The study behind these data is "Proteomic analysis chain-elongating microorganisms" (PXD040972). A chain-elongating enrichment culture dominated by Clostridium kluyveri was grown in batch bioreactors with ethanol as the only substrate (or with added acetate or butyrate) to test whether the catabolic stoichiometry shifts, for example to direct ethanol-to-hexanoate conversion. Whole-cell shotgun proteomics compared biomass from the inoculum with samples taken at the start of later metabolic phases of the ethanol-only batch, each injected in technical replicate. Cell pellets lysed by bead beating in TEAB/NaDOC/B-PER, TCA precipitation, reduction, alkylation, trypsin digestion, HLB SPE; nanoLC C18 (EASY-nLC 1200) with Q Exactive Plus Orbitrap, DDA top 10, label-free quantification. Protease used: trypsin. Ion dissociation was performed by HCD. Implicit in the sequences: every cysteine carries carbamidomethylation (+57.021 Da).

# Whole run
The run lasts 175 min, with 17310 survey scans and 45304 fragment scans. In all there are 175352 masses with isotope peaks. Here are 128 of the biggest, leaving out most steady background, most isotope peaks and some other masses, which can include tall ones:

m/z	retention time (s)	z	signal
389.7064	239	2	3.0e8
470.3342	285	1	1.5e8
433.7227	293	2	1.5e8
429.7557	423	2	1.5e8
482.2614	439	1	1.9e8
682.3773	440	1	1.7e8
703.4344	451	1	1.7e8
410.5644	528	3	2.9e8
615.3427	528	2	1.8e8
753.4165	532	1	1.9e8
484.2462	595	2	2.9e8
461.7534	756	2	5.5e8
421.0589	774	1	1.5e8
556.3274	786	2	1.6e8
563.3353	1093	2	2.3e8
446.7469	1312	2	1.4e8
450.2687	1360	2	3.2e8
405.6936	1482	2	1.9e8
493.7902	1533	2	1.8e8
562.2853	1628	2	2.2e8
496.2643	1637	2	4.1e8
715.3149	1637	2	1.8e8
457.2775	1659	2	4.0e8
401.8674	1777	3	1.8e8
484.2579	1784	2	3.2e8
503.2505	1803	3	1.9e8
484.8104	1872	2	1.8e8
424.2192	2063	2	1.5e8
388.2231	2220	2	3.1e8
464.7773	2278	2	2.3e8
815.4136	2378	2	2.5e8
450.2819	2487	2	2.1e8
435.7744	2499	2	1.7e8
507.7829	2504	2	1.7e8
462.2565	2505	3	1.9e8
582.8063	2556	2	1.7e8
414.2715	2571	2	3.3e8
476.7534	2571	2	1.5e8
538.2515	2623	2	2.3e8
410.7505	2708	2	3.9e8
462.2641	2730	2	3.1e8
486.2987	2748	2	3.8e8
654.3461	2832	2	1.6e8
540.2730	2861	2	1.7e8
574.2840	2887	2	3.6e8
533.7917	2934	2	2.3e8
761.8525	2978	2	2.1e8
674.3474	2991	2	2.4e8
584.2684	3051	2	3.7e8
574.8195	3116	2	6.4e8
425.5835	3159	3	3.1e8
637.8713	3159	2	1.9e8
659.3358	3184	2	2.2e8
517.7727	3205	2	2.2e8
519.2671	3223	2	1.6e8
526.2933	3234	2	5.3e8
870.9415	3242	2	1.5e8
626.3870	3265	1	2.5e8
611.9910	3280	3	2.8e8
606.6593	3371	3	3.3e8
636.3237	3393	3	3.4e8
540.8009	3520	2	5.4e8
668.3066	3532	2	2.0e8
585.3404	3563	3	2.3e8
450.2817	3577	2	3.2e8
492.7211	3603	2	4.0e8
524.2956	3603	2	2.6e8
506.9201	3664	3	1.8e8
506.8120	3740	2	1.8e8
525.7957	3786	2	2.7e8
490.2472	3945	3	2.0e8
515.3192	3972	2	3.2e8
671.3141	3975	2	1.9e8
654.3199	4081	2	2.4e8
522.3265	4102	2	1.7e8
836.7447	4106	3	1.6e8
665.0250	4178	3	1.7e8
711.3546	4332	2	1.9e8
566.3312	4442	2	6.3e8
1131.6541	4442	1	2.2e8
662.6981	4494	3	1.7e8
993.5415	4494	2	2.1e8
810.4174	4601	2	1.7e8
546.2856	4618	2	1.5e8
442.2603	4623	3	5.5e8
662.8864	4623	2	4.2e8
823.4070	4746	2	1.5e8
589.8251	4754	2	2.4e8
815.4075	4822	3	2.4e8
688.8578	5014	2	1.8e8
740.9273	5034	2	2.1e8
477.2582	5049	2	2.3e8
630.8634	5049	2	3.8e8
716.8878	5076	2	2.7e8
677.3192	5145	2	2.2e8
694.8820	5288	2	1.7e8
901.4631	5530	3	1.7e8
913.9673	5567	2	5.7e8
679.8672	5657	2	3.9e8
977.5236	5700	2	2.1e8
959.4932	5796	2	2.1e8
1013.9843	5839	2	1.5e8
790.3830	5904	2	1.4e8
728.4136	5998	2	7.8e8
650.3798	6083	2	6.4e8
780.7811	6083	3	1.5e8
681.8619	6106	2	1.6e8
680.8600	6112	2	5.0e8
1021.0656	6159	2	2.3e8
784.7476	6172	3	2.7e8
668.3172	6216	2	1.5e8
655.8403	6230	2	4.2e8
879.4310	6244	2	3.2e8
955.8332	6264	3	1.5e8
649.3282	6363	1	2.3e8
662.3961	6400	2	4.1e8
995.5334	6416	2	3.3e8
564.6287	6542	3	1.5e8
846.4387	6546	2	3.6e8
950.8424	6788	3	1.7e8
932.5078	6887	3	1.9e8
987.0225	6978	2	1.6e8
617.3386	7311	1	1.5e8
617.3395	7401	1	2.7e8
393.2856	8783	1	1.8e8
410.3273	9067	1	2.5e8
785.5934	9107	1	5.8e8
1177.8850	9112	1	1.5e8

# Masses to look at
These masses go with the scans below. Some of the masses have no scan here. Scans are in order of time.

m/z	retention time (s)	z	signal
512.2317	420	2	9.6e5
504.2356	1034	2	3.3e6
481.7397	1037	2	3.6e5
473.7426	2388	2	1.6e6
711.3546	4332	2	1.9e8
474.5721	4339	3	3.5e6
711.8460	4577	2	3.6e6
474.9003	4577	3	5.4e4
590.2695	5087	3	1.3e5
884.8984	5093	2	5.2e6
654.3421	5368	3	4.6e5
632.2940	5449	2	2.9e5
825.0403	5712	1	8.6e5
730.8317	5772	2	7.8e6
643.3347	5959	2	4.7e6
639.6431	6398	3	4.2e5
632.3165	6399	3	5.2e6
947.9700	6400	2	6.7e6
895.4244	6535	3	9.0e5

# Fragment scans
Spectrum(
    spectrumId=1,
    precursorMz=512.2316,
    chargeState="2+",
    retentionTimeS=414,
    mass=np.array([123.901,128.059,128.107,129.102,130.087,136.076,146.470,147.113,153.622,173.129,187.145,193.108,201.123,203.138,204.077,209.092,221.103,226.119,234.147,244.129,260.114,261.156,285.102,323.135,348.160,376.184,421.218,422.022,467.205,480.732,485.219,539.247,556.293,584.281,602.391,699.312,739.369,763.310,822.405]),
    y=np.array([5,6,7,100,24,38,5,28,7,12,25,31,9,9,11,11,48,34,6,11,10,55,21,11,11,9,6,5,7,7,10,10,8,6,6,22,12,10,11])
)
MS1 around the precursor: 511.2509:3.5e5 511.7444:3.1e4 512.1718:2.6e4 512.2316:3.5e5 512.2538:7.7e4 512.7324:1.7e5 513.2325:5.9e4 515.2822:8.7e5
Putative peptide: HM[Oxidation]SLYDNK
Probability correct: 99%
Annotated peaks: 147.113 (y1), 261.156 (y2), 376.184 (y3), 539.247 (y4), 739.369 (y6), 285.102 (b2), 485.219 (b4), 763.310 (b6), 129.102 (y1-H2O), 130.087 (y1-NH3), 244.129 (y2-NH3), 822.405 (y7-CH4SO), 221.103 (b2-CH4SO), 421.218 (b4-CH4SO), 467.205 (b4-H2O), 584.281 (b5-CH4SO), 699.312 (b6-CH4SO), 348.160 (internal M[Oxidation]SL), 136.076 (imm Y)

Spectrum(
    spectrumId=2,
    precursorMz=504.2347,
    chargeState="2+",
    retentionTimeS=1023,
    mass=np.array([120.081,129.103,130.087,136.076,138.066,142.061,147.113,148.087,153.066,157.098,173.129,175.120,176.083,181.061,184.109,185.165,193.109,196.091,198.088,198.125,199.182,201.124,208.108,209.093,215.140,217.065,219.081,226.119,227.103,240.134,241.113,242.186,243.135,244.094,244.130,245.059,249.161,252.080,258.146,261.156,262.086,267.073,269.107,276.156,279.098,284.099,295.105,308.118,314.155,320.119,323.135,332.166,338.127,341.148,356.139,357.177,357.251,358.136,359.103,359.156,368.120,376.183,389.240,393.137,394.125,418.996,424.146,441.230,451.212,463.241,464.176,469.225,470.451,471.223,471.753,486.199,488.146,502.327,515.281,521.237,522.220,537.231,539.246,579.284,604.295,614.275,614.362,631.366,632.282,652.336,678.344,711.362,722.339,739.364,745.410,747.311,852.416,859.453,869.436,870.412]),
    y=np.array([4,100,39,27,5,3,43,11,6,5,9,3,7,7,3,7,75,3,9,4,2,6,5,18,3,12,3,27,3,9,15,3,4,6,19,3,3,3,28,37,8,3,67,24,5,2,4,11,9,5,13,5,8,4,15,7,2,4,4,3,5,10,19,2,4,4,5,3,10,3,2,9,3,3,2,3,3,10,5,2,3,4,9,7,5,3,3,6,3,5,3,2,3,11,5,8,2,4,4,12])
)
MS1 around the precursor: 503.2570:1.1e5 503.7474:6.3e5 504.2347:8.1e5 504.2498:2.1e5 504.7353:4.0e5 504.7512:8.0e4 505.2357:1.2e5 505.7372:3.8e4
Relative to scan 1, this peptide measures about 15.99 Da lighter. The peaks in common include that scan's y1, y2, y3, y4 and y6. Moved by the same mass: scan 1's b2 to 269.107, b4 to 469.225, b6 to 747.311.
Putative peptide: HMSLYDNK
Probability correct: 99%
Annotated peaks: 147.113 (y1), 261.156 (y2), 376.183 (y3), 539.246 (y4), 652.336 (y5), 739.364 (y6), 870.412 (y7), 269.107 (b2), 356.139 (b3), 469.225 (b4), 632.282 (b5), 747.311 (b6), 129.103 (y1-H2O), 130.087 (y1-NH3), 244.130 (y2-NH3), 359.156 (y3-NH3), 521.237 (y4-H2O), 522.220 (y4-NH3), 722.339 (y6-NH3), 338.127 (b3-H2O), 451.212 (b4-H2O), 614.275 (b5-H2O), 241.113 (a2), 441.230 (a4), 604.295 (a5), 314.155 (internal MSL-H2O), 332.166 (internal MSL), 136.076 (imm Y)

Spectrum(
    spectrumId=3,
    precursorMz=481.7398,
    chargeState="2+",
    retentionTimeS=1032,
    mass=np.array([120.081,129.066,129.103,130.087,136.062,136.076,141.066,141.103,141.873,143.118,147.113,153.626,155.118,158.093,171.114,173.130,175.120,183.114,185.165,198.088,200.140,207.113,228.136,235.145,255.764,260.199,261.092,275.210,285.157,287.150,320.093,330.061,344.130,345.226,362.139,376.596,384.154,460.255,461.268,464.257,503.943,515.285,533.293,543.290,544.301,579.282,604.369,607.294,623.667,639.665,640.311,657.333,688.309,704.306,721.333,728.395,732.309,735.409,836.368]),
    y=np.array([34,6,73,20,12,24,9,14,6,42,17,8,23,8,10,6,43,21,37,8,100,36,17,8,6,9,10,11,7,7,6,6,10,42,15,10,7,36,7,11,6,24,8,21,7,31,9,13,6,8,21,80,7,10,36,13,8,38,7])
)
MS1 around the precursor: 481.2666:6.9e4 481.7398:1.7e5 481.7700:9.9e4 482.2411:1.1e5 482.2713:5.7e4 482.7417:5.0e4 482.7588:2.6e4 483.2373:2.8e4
Putative peptide: AGINM[Oxidation]DAVR
Probability correct: 99%
Annotated peaks: 175.120 (y1), 345.226 (y3), 460.255 (y4), 607.294 (y5), 721.333 (y6), 129.066 (b2), 158.093 (y1-NH3), 543.290 (y5-CH4SO), 657.333 (y6-CH4SO), 704.306 (y6-NH3)

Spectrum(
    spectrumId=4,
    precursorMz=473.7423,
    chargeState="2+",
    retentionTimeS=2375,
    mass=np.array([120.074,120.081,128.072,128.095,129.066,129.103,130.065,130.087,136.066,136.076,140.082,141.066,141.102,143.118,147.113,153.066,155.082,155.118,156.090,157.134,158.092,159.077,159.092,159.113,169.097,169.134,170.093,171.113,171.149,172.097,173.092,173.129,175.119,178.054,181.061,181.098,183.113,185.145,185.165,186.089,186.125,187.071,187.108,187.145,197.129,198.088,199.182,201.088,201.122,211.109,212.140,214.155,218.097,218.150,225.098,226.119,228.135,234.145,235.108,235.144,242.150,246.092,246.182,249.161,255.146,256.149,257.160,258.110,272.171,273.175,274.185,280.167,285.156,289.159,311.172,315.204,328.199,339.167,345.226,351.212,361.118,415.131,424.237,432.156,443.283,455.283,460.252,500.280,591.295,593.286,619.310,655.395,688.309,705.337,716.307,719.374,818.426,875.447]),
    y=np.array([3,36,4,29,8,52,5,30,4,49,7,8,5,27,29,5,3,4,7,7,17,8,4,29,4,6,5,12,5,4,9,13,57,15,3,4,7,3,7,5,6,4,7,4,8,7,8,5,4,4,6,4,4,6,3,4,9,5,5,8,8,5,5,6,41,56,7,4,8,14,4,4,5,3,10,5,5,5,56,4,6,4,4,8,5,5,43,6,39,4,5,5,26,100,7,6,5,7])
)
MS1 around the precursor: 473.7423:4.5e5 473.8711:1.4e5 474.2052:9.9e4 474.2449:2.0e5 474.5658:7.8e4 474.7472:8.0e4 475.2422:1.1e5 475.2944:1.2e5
Against scan 3, the neutral mass is about 16.00 Da lighter. The peaks in common include that scan's b2, y1, y3 and y4. Moved by the same mass: that scan's y5 to 591.295, y6 to 705.337.
Putative peptide: AGINMDAVR
Probability correct: 99%
Annotated peaks: 175.119 (y1), 274.185 (y2), 345.226 (y3), 460.252 (y4), 591.295 (y5), 705.337 (y6), 818.426 (y7), 875.447 (y8), 129.066 (b2), 242.150 (b3), 158.092 (y1-NH3), 257.160 (y2-NH3), 328.199 (y3-NH3), 688.309 (y6-NH3), 339.167 (b4-NH3), 214.155 (a3), 285.156 (internal GIN), 361.118 (internal NMD), 432.156 (internal NMDA)

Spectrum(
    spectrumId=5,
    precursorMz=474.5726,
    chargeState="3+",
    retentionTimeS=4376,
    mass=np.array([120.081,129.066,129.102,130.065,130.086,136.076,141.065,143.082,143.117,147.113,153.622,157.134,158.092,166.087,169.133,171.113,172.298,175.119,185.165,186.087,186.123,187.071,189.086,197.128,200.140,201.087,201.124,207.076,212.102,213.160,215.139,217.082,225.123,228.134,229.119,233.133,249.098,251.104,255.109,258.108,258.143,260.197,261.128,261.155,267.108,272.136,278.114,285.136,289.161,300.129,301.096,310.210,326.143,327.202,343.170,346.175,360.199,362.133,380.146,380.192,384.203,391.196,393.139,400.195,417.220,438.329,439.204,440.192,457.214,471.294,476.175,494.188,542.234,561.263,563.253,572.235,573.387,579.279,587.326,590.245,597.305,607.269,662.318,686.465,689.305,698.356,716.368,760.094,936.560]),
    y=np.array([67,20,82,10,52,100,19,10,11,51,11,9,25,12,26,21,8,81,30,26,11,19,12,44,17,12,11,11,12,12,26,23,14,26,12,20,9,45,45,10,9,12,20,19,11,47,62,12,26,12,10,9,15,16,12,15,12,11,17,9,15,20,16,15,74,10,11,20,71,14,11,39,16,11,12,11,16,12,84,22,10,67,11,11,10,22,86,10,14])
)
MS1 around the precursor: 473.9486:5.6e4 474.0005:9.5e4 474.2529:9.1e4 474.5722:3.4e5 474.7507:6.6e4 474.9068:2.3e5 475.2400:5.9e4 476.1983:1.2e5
Putative peptide: TDYNLVELGGANR
Probability correct: 99%
Annotated peaks: 175.119 (y1), 289.161 (y2), 360.199 (y3), 417.220 (y4), 587.326 (y6), 716.368 (y7), 217.082 (b2), 380.146 (b3), 494.188 (b4), 607.269 (b5), 158.092 (y1-NH3), 272.136 (y2-NH3), 343.170 (y3-NH3), 400.195 (y4-NH3), 457.214 (y5-NH3), 698.356 (y7-H2O), 362.133 (b3-H2O), 476.175 (b4-H2O), 590.245 (b5-NH3), 189.086 (a2), 579.279 (a5), 129.066 (internal GA), 143.117 (internal LG-CO), 171.113 (internal LG), 185.165 (internal LV-CO), 186.087 (internal AN), 200.140 (internal NL-CO), 201.124 (internal VE-CO), 213.160 (internal LV), 228.134 (internal NL), 229.119 (internal VE), 278.114 (internal YN), 300.129 (internal GGAN), 327.202 (internal NLV), 391.196 (internal YNL), 393.139 (internal DYN), 136.076 (imm Y)

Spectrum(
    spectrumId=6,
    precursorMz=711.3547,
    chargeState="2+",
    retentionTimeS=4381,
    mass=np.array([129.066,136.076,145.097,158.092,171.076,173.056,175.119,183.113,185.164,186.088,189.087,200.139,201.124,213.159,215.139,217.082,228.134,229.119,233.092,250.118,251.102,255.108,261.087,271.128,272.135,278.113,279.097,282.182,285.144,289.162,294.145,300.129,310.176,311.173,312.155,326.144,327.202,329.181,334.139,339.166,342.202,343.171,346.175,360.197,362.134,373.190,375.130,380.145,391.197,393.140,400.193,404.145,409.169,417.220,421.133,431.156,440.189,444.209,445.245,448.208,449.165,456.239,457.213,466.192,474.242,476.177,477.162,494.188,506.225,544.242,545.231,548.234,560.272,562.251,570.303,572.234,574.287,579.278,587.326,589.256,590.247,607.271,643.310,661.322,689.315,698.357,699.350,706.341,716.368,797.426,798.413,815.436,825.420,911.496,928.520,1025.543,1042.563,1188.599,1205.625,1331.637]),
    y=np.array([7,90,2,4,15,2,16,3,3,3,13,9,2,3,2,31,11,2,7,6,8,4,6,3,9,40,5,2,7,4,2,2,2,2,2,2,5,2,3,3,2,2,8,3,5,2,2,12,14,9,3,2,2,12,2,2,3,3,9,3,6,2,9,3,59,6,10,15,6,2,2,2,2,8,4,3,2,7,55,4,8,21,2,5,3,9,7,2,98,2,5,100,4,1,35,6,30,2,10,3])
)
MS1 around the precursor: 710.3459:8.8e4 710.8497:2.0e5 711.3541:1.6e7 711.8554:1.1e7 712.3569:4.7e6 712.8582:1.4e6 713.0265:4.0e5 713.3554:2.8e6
Same neutral mass as scan 5, in a different charge state and at about the same time. Shared peaks include scan 5's b4, b5, y1, y2, y3, y4, y6 and y7.
Putative peptide: TDYNLVELGGANR
Probability correct: 99%
Annotated peaks: 175.119 (y1), 289.162 (y2), 360.197 (y3), 417.220 (y4), 474.242 (y5), 587.326 (y6), 716.368 (y7), 815.436 (y8), 928.520 (y9), 1042.563 (y10), 1205.625 (y11), 217.082 (b2), 380.145 (b3), 494.188 (b4), 607.271 (b5), 706.341 (b6), 158.092 (y1-NH3), 272.135 (y2-NH3), 343.171 (y3-NH3), 400.193 (y4-NH3), 457.213 (y5-NH3), 570.303 (y6-NH3), 698.357 (y7-H2O), 797.426 (y8-H2O), 798.413 (y8-NH3), 911.496 (y9-NH3), 1025.543 (y10-NH3), 1188.599 (y11-NH3), 362.134 (b3-H2O), 476.177 (b4-H2O), 477.162 (b4-NH3), 589.256 (b5-H2O), 590.247 (b5-NH3), 689.315 (b6-NH3), 189.087 (a2), 466.192 (a4), 579.278 (a5), 129.066 (internal GA), 185.164 (internal LV-CO), 186.088 (internal AN), 200.139 (internal NL-CO), 201.124 (internal VE-CO), 213.159 (internal LV), 228.134 (internal NL), 229.119 (internal VE), 250.118 (internal YN-CO), 251.102 (internal DY-CO), 278.113 (internal YN), 279.097 (internal DY), 300.129 (internal GGAN), 327.202 (internal NLV), 342.202 (internal LVE), 391.197 (internal YNL), 393.140 (internal DYN), 506.225 (internal DYNL), 136.076 (imm Y)

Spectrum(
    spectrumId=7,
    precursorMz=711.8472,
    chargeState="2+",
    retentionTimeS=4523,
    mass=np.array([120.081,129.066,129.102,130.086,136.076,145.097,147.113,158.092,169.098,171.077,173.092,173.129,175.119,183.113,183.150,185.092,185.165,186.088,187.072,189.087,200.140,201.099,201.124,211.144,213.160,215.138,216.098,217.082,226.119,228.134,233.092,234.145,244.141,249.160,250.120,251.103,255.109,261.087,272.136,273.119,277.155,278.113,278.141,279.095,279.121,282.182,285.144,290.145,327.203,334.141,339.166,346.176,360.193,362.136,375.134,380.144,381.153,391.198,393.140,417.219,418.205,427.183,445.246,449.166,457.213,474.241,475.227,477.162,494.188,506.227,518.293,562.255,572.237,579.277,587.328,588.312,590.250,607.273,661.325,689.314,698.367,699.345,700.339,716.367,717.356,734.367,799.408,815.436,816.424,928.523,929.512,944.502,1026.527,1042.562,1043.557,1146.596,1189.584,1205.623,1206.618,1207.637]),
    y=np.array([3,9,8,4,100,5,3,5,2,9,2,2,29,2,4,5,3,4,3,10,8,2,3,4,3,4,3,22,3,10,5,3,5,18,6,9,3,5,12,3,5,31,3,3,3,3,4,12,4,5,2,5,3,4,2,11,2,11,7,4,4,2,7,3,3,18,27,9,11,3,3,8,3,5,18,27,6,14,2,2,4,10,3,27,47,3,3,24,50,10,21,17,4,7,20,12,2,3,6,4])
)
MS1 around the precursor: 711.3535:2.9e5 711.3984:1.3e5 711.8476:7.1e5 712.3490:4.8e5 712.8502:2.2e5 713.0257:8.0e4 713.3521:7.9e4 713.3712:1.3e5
Against scan 5, this peptide measures about 0.98 Da heavier. Shared peaks include scan 5's b2, b3, b4, b5 and y1. Shifted by that mass: scan 5's y2 to 290.145, y4 to 418.205, y6 to 588.312, y7 to 717.356.
Putative peptide: TDYNLVELGGAN[Deamidated]R
Probability correct: 98%
Annotated peaks: 175.119 (y1), 290.145 (y2), 418.205 (y4), 475.227 (y5), 588.312 (y6), 717.356 (y7), 816.424 (y8), 929.512 (y9), 1043.557 (y10), 1206.618 (y11), 661.325 (y12^2), 217.082 (b2), 380.144 (b3), 494.188 (b4), 607.273 (b5), 158.092 (y1-NH3), 272.136 (y2-H2O), 273.119 (y2-NH3), 699.345 (y7-H2O), 700.339 (y7-NH3), 799.408 (y8-NH3), 1026.527 (y10-NH3), 1189.584 (y11-NH3), 362.136 (b3-H2O), 477.162 (b4-NH3), 590.250 (b5-NH3), 689.314 (b6-NH3), 189.087 (a2), 579.277 (a5), 129.066 (internal GA), 185.165 (internal LV-CO), 186.088 (internal GGA), 187.072 (internal AN[Deamidated]), 200.140 (internal NL-CO), 213.160 (internal LV), 228.134 (internal NL), 250.120 (internal YN-CO), 278.113 (internal YN), 327.203 (internal NLV), 391.198 (internal YNL), 393.140 (internal DYN), 506.227 (internal DYNL), 136.076 (imm Y)

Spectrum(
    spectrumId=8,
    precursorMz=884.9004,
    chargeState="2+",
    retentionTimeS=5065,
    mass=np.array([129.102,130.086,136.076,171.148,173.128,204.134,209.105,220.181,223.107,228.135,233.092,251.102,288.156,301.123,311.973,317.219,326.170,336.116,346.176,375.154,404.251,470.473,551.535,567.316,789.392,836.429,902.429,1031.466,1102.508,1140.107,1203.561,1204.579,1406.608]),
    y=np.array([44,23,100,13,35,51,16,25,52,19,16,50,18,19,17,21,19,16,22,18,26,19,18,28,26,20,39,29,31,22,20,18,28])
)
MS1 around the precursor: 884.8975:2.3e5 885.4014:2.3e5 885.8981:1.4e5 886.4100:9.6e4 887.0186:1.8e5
Putative peptide: YSISDTAEYGDYSIGK
Probability correct: 99%
Annotated peaks: 204.134 (y2), 317.219 (y3), 404.251 (y4), 567.316 (y5), 902.429 (y8), 1031.466 (y9), 1102.508 (y10), 1203.561 (y11), 251.102 (b2), 129.102 (y1-H2O), 130.086 (y1-NH3), 233.092 (b2-H2O), 346.176 (b3-H2O), 223.107 (a2), 288.156 (internal SIS), 375.154 (internal SDTA), 136.076 (imm Y)

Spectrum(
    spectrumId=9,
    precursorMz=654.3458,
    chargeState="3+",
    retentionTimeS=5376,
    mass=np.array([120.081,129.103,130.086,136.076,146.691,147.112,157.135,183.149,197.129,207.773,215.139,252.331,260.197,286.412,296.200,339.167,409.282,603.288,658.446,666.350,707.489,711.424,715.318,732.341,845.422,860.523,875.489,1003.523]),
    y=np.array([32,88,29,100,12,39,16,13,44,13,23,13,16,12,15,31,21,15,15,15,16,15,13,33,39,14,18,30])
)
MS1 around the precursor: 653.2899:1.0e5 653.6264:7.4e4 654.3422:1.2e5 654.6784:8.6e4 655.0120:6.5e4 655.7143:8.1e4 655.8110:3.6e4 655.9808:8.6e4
Putative peptide: KGVSCAEIIEYTHNVLK
Probability correct: 90%
Annotated peaks: 147.112 (y1), 260.197 (y2), 711.424 (y6), 1003.523 (y8), 603.288 (b6), 732.341 (b7), 845.422 (b8), 129.103 (y1-H2O), 130.086 (y1-NH3), 715.318 (b7-NH3), 136.076 (imm Y)

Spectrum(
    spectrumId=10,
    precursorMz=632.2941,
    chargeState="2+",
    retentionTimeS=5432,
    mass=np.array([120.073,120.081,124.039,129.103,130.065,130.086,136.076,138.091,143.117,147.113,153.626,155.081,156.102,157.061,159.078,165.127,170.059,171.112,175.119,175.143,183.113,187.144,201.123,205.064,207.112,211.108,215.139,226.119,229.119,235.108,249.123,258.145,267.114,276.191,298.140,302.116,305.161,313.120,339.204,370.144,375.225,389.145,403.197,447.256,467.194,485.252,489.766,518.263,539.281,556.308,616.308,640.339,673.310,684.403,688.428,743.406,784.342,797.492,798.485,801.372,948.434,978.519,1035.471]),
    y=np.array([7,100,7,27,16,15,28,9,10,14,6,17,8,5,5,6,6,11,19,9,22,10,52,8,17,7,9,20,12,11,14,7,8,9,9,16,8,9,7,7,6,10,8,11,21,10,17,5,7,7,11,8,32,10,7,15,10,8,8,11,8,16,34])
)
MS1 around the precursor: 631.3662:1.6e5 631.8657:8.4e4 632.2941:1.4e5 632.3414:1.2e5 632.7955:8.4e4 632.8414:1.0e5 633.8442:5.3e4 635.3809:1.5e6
Putative peptide: EVSFQGMYFR
Probability correct: 95%
Annotated peaks: 175.119 (y1), 485.252 (y3), 673.310 (y5), 801.372 (y6), 948.434 (y7), 1035.471 (y8), 229.119 (b2), 305.161 (y2-NH3), 784.342 (y6-NH3), 211.108 (b2-H2O), 298.140 (b3-H2O), 201.123 (a2), 120.081 (imm F), 136.076 (imm Y)

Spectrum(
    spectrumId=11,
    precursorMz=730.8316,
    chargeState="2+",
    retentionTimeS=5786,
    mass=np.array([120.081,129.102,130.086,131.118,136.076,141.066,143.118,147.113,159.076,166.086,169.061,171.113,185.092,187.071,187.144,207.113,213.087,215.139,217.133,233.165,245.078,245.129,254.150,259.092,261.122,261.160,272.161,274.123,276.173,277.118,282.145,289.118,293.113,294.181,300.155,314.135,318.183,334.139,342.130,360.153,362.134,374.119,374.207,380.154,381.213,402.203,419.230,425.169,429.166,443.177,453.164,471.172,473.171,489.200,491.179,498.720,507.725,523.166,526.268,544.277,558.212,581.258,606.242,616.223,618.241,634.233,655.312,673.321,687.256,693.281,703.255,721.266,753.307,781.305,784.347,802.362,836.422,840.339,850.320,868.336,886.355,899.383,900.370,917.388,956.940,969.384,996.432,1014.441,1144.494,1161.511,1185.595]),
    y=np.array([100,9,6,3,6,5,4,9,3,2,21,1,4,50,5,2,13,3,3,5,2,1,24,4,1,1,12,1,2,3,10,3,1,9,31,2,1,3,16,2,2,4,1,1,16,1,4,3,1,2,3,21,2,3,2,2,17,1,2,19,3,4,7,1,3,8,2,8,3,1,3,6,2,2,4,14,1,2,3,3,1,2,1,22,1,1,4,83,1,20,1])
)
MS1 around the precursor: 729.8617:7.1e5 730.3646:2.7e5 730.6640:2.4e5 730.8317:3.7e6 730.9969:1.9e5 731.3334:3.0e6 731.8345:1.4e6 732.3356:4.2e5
Putative peptide: EGIFPDEEYSFK
Probability correct: 99%
Annotated peaks: 147.113 (y1), 294.181 (y2), 381.213 (y3), 673.321 (y5), 802.362 (y6), 1014.441 (y8), 507.725 (y8^2), 1161.511 (y9), 581.258 (y9^2), 187.071 (b2), 300.155 (b3), 544.277 (b5), 917.388 (b8), 129.102 (y1-H2O), 130.086 (y1-NH3), 276.173 (y2-H2O), 655.312 (y5-H2O), 784.347 (y6-H2O), 900.370 (y7-NH3), 996.432 (y8-H2O), 498.720 (y8-H2O^2), 1144.494 (y9-NH3), 169.061 (b2-H2O), 282.145 (b3-H2O), 526.268 (b5-H2O), 899.383 (b8-H2O), 159.076 (a2), 272.161 (a3), 143.118 (internal GI-CO), 171.113 (internal GI), 185.092 (internal PD-CO), 213.087 (internal PD), 217.133 (internal FP-CO), 233.165 (internal IF-CO), 245.078 (internal DE), 245.129 (internal FP), 259.092 (internal EE), 261.160 (internal IF), 293.113 (internal EY), 318.183 (internal GIF), 342.130 (internal PDE), 360.153 (internal FPD), 374.119 (internal DEE), 471.172 (internal PDEE), 489.200 (internal FPDE), 634.233 (internal PDEEY), 721.266 (internal PDEEYS), 120.081 (imm F), 136.076 (imm Y)

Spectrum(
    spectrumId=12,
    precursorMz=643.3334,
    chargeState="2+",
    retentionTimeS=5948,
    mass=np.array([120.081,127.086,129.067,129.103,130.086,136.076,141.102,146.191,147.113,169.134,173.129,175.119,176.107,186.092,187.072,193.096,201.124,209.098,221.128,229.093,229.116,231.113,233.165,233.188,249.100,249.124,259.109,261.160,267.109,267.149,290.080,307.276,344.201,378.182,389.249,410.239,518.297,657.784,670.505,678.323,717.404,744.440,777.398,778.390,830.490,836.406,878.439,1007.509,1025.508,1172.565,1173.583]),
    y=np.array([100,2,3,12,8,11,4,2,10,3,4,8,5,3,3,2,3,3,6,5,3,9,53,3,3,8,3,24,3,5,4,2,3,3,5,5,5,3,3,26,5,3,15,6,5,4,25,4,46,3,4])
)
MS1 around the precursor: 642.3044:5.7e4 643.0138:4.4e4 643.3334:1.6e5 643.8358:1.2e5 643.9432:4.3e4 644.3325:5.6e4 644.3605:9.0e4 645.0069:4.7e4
Putative peptide: LFFTVCEITR
Probability correct: 99%
Annotated peaks: 175.119 (y1), 389.249 (y3), 518.297 (y4), 678.323 (y5), 777.398 (y6), 878.439 (y7), 1025.508 (y8), 1172.565 (y9), 261.160 (b2), 1007.509 (y8-H2O), 233.165 (a2), 173.129 (internal TV-CO), 201.124 (internal TV), 221.128 (internal FT-CO), 231.113 (internal FT-H2O), 249.124 (internal FT), 290.080 (internal CE), 120.081 (imm F)

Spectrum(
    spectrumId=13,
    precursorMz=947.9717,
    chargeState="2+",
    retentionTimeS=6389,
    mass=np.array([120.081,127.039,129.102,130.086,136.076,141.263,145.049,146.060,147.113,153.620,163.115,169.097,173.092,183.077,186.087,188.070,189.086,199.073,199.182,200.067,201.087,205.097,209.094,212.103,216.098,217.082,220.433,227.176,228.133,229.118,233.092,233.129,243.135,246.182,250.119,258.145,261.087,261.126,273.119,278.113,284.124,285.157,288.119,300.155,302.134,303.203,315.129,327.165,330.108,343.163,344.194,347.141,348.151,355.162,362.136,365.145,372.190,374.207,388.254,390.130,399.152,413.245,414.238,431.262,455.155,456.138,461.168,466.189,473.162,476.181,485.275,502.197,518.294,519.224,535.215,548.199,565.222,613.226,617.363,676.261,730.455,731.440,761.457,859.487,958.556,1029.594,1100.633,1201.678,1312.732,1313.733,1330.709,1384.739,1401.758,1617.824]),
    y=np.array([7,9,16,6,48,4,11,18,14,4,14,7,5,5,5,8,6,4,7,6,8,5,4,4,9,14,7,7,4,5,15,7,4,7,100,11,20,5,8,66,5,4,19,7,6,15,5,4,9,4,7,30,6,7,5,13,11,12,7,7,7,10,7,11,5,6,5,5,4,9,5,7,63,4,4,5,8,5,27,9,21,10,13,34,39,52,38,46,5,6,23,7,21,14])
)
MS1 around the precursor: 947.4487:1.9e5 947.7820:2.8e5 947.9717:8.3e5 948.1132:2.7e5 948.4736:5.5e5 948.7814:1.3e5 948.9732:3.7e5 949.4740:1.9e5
Putative peptide: NYSEAETAAVELVSQGVK
Probability correct: 99%
Annotated peaks: 147.113 (y1), 246.182 (y2), 303.203 (y3), 431.262 (y4), 518.294 (y5), 617.363 (y6), 859.487 (y8), 958.556 (y9), 1029.594 (y10), 1100.633 (y11), 1201.678 (y12), 1330.709 (y13), 1401.758 (y14), 1617.824 (y16), 278.113 (b2), 365.145 (b3), 565.222 (b5), 129.102 (y1-H2O), 130.086 (y1-NH3), 414.238 (y4-NH3), 1384.739 (y14-NH3), 261.087 (b2-NH3), 476.181 (b4-H2O), 548.199 (b5-NH3), 676.261 (b6-H2O), 250.119 (a2), 173.092 (internal TA), 183.077 (internal EA-H2O), 186.087 (internal QG), 189.086 (internal SE-CO), 199.073 (internal SE-H2O), 201.087 (internal EA), 216.098 (internal SQ), 217.082 (internal SE), 229.118 (internal VE), 243.135 (internal EL), 273.119 (internal SQG), 284.124 (internal AET-H2O), 285.157 (internal QGV), 288.119 (internal SEA), 300.155 (internal AVE), 302.134 (internal AET), 372.190 (internal VSQG), 136.076 (imm Y)

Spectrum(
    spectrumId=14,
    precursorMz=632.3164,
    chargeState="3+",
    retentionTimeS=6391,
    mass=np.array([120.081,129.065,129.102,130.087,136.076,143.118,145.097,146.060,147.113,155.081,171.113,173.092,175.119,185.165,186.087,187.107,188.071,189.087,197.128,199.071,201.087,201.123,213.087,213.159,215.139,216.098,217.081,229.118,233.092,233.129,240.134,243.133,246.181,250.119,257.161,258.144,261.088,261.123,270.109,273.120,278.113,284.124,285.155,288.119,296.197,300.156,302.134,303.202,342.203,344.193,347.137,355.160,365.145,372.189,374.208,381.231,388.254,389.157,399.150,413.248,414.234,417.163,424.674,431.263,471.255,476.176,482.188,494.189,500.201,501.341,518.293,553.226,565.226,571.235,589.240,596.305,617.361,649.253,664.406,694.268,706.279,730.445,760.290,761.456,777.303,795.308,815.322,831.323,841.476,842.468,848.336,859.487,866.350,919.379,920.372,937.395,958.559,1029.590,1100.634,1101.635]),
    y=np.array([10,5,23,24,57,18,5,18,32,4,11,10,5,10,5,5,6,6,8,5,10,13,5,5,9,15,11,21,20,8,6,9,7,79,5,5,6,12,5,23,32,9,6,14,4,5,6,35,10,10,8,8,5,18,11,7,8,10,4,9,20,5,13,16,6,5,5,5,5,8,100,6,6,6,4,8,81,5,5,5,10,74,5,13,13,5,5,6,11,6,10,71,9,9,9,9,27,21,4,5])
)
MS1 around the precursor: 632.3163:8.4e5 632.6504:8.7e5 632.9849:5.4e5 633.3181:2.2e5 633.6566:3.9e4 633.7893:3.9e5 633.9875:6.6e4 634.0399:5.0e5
Same neutral mass as scan 13, in a different charge state and at about the same time. Recurring here: that scan's y3, y4, y5, y6, y8, y9, y10 and y11.
Putative peptide: NYSEAETAAVELVSQGVK
Probability correct: 99%
Annotated peaks: 147.113 (y1), 246.181 (y2), 303.202 (y3), 431.263 (y4), 518.293 (y5), 617.361 (y6), 730.445 (y7), 859.487 (y8), 958.559 (y9), 1029.590 (y10), 1100.634 (y11), 278.113 (b2), 365.145 (b3), 494.189 (b4), 565.226 (b5), 694.268 (b6), 795.308 (b7), 866.350 (b8), 937.395 (b9), 129.102 (y1-H2O), 130.087 (y1-NH3), 413.248 (y4-H2O), 414.234 (y4-NH3), 841.476 (y8-H2O), 842.468 (y8-NH3), 261.088 (b2-NH3), 347.137 (b3-H2O), 476.176 (b4-H2O), 777.303 (b7-H2O), 848.336 (b8-H2O), 919.379 (b9-H2O), 250.119 (a2), 143.118 (internal AV-CO), 145.097 (internal TA-CO), 155.081 (internal TA-H2O), 171.113 (internal AV), 173.092 (internal TA), 185.165 (internal LV-CO), 186.087 (internal QG), 187.107 (internal VS), 189.087 (internal SE-CO), 199.071 (internal SE-H2O), 201.087 (internal EA), 201.123 (internal VE-CO), 213.159 (internal LV), 215.139 (internal EL-CO), 216.098 (internal SQ), 217.081 (internal SE), 229.118 (internal VE), 243.133 (internal EL), 270.109 (internal SEA-H2O), 273.120 (internal SQG), 284.124 (internal AET-H2O), 285.155 (internal QGV), 288.119 (internal SEA), 300.156 (internal AVE), 302.134 (internal AET), 342.203 (internal VEL), 372.189 (internal VSQG), 417.163 (internal SEAE), 136.076 (imm Y), 1101.635 (y11 13C)

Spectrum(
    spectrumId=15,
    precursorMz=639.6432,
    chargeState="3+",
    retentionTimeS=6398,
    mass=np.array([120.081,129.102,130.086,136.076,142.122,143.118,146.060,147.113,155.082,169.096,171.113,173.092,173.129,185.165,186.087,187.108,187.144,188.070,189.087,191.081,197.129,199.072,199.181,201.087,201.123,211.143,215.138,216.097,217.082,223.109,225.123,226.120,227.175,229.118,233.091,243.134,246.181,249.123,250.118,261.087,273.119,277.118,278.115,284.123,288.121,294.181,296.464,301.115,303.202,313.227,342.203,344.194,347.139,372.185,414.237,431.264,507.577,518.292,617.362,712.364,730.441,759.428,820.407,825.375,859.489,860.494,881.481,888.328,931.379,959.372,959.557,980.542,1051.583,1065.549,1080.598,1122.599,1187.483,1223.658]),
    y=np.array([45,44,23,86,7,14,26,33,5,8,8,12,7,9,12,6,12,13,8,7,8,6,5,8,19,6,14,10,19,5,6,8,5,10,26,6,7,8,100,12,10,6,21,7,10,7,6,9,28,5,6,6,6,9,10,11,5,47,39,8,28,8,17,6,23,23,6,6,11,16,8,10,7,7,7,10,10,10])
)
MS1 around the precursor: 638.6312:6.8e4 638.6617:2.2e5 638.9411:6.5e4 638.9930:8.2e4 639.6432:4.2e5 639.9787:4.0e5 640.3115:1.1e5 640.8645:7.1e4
Against scan 13, this peptide measures about 21.98 Da heavier. Recurring here: that scan's b2, y1, y2, y3, y4, y5 and y6. Moved by the same mass: scan 13's y8 to 881.481, y9 to 980.542, y10 to 1051.583, y11 to 1122.599, y12 to 1223.658.
Putative peptide: NYSEAETAAVELVSQGVK plus a sodium ion in place of a proton (+21.982 Da), site not determined
Probability correct: 90%
Annotated peaks: 147.113 (y1), 246.181 (y2), 303.202 (y3), 431.264 (y4), 518.292 (y5), 617.362 (y6), 730.441 (y7), 881.481 (y8), 980.542 (y9), 1051.583 (y10), 1122.599 (y11), 1223.658 (y12), 712.364 (y14^2), 820.407 (y16^2), 278.115 (b2), 1187.483 (b11), 129.102 (y1-H2O), 130.086 (y1-NH3), 414.237 (y4-NH3), 261.087 (b2-NH3), 347.139 (b3-H2O), 250.118 (a2), 143.118 (internal AV-CO), 155.082 (internal TA-H2O), 169.096 (internal VS-H2O), 171.113 (internal AV), 173.092 (internal TA), 186.087 (internal QG), 187.108 (internal VS), 189.087 (internal SE-CO), 199.072 (internal SE-H2O), 201.087 (internal EA), 216.097 (internal SQ), 217.082 (internal SE), 273.119 (internal SQG), 288.121 (internal SEA), 372.185 (internal VSQG), 136.076 (imm Y)

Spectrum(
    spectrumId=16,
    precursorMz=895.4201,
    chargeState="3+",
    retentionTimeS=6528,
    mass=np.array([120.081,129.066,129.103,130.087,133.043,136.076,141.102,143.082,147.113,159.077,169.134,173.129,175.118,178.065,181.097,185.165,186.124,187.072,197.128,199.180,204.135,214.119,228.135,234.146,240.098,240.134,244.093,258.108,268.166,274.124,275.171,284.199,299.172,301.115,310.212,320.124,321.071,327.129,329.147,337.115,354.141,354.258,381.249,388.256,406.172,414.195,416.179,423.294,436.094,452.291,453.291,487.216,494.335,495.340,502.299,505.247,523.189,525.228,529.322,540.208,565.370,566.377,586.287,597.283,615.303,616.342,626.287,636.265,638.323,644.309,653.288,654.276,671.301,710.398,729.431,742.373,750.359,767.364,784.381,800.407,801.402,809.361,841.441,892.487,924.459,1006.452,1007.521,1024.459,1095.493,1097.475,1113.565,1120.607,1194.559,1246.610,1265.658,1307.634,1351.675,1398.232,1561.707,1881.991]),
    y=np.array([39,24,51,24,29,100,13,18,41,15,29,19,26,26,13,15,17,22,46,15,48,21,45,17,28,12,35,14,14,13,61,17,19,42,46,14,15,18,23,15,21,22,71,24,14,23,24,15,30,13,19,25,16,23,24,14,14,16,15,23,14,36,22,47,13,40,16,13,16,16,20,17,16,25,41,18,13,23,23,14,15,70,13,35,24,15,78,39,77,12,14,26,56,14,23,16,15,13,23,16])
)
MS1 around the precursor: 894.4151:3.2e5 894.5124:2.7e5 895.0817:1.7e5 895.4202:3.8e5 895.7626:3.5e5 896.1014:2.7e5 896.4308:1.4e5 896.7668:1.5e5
Putative peptide: EQNEGLIICCDSGSIDYLNNLAGK as its M+1 isotope
Probability correct: 99%
Annotated peaks: 147.113 (y1), 204.135 (y2), 275.171 (y3), 388.256 (y4), 502.299 (y5), 616.342 (y6), 729.431 (y7), 892.487 (y8), 1007.521 (y9), 1120.607 (y10), 1351.675 (y13), 258.108 (b2), 671.301 (b6), 784.381 (b7), 129.103 (y1-H2O), 130.087 (y1-NH3), 186.124 (y2-H2O), 240.098 (b2-H2O), 354.141 (b3-H2O), 540.208 (b5-H2O), 653.288 (b6-H2O), 654.276 (b6-NH3), 767.364 (b7-NH3), 284.199 (internal GLI), 299.172 (internal NLA), 301.115 (internal NEG), 436.094 (internal CCD), 133.043 (imm C(cam)), 136.076 (imm Y)

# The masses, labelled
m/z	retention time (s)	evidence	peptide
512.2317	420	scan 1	HM[Oxidation]SLYDNK
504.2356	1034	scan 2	HMSLYDNK
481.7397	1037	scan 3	AGINM[Oxidation]DAVR
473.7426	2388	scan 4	AGINMDAVR
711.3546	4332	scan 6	TDYNLVELGGANR
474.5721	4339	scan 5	TDYNLVELGGANR
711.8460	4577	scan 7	TDYNLVELGGAN[Deamidated]R
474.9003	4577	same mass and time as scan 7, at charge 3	TDYNLVELGGAN[Deamidated]R
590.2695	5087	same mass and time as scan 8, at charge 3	YSISDTAEYGDYSIGK
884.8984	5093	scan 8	YSISDTAEYGDYSIGK
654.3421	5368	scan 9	KGVSCAEIIEYTHNVLK
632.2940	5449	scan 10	EVSFQGMYFR
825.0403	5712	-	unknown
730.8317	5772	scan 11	EGIFPDEEYSFK
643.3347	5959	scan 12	LFFTVCEITR
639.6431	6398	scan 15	NYSEAETAAVELVSQGVK with a sodium ion in place of a proton (+21.982 Da); the site is not settled
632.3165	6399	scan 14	NYSEAETAAVELVSQGVK
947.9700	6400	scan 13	NYSEAETAAVELVSQGVK
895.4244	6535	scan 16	EQNEGLIICCDSGSIDYLNNLAGK as its M+1 isotope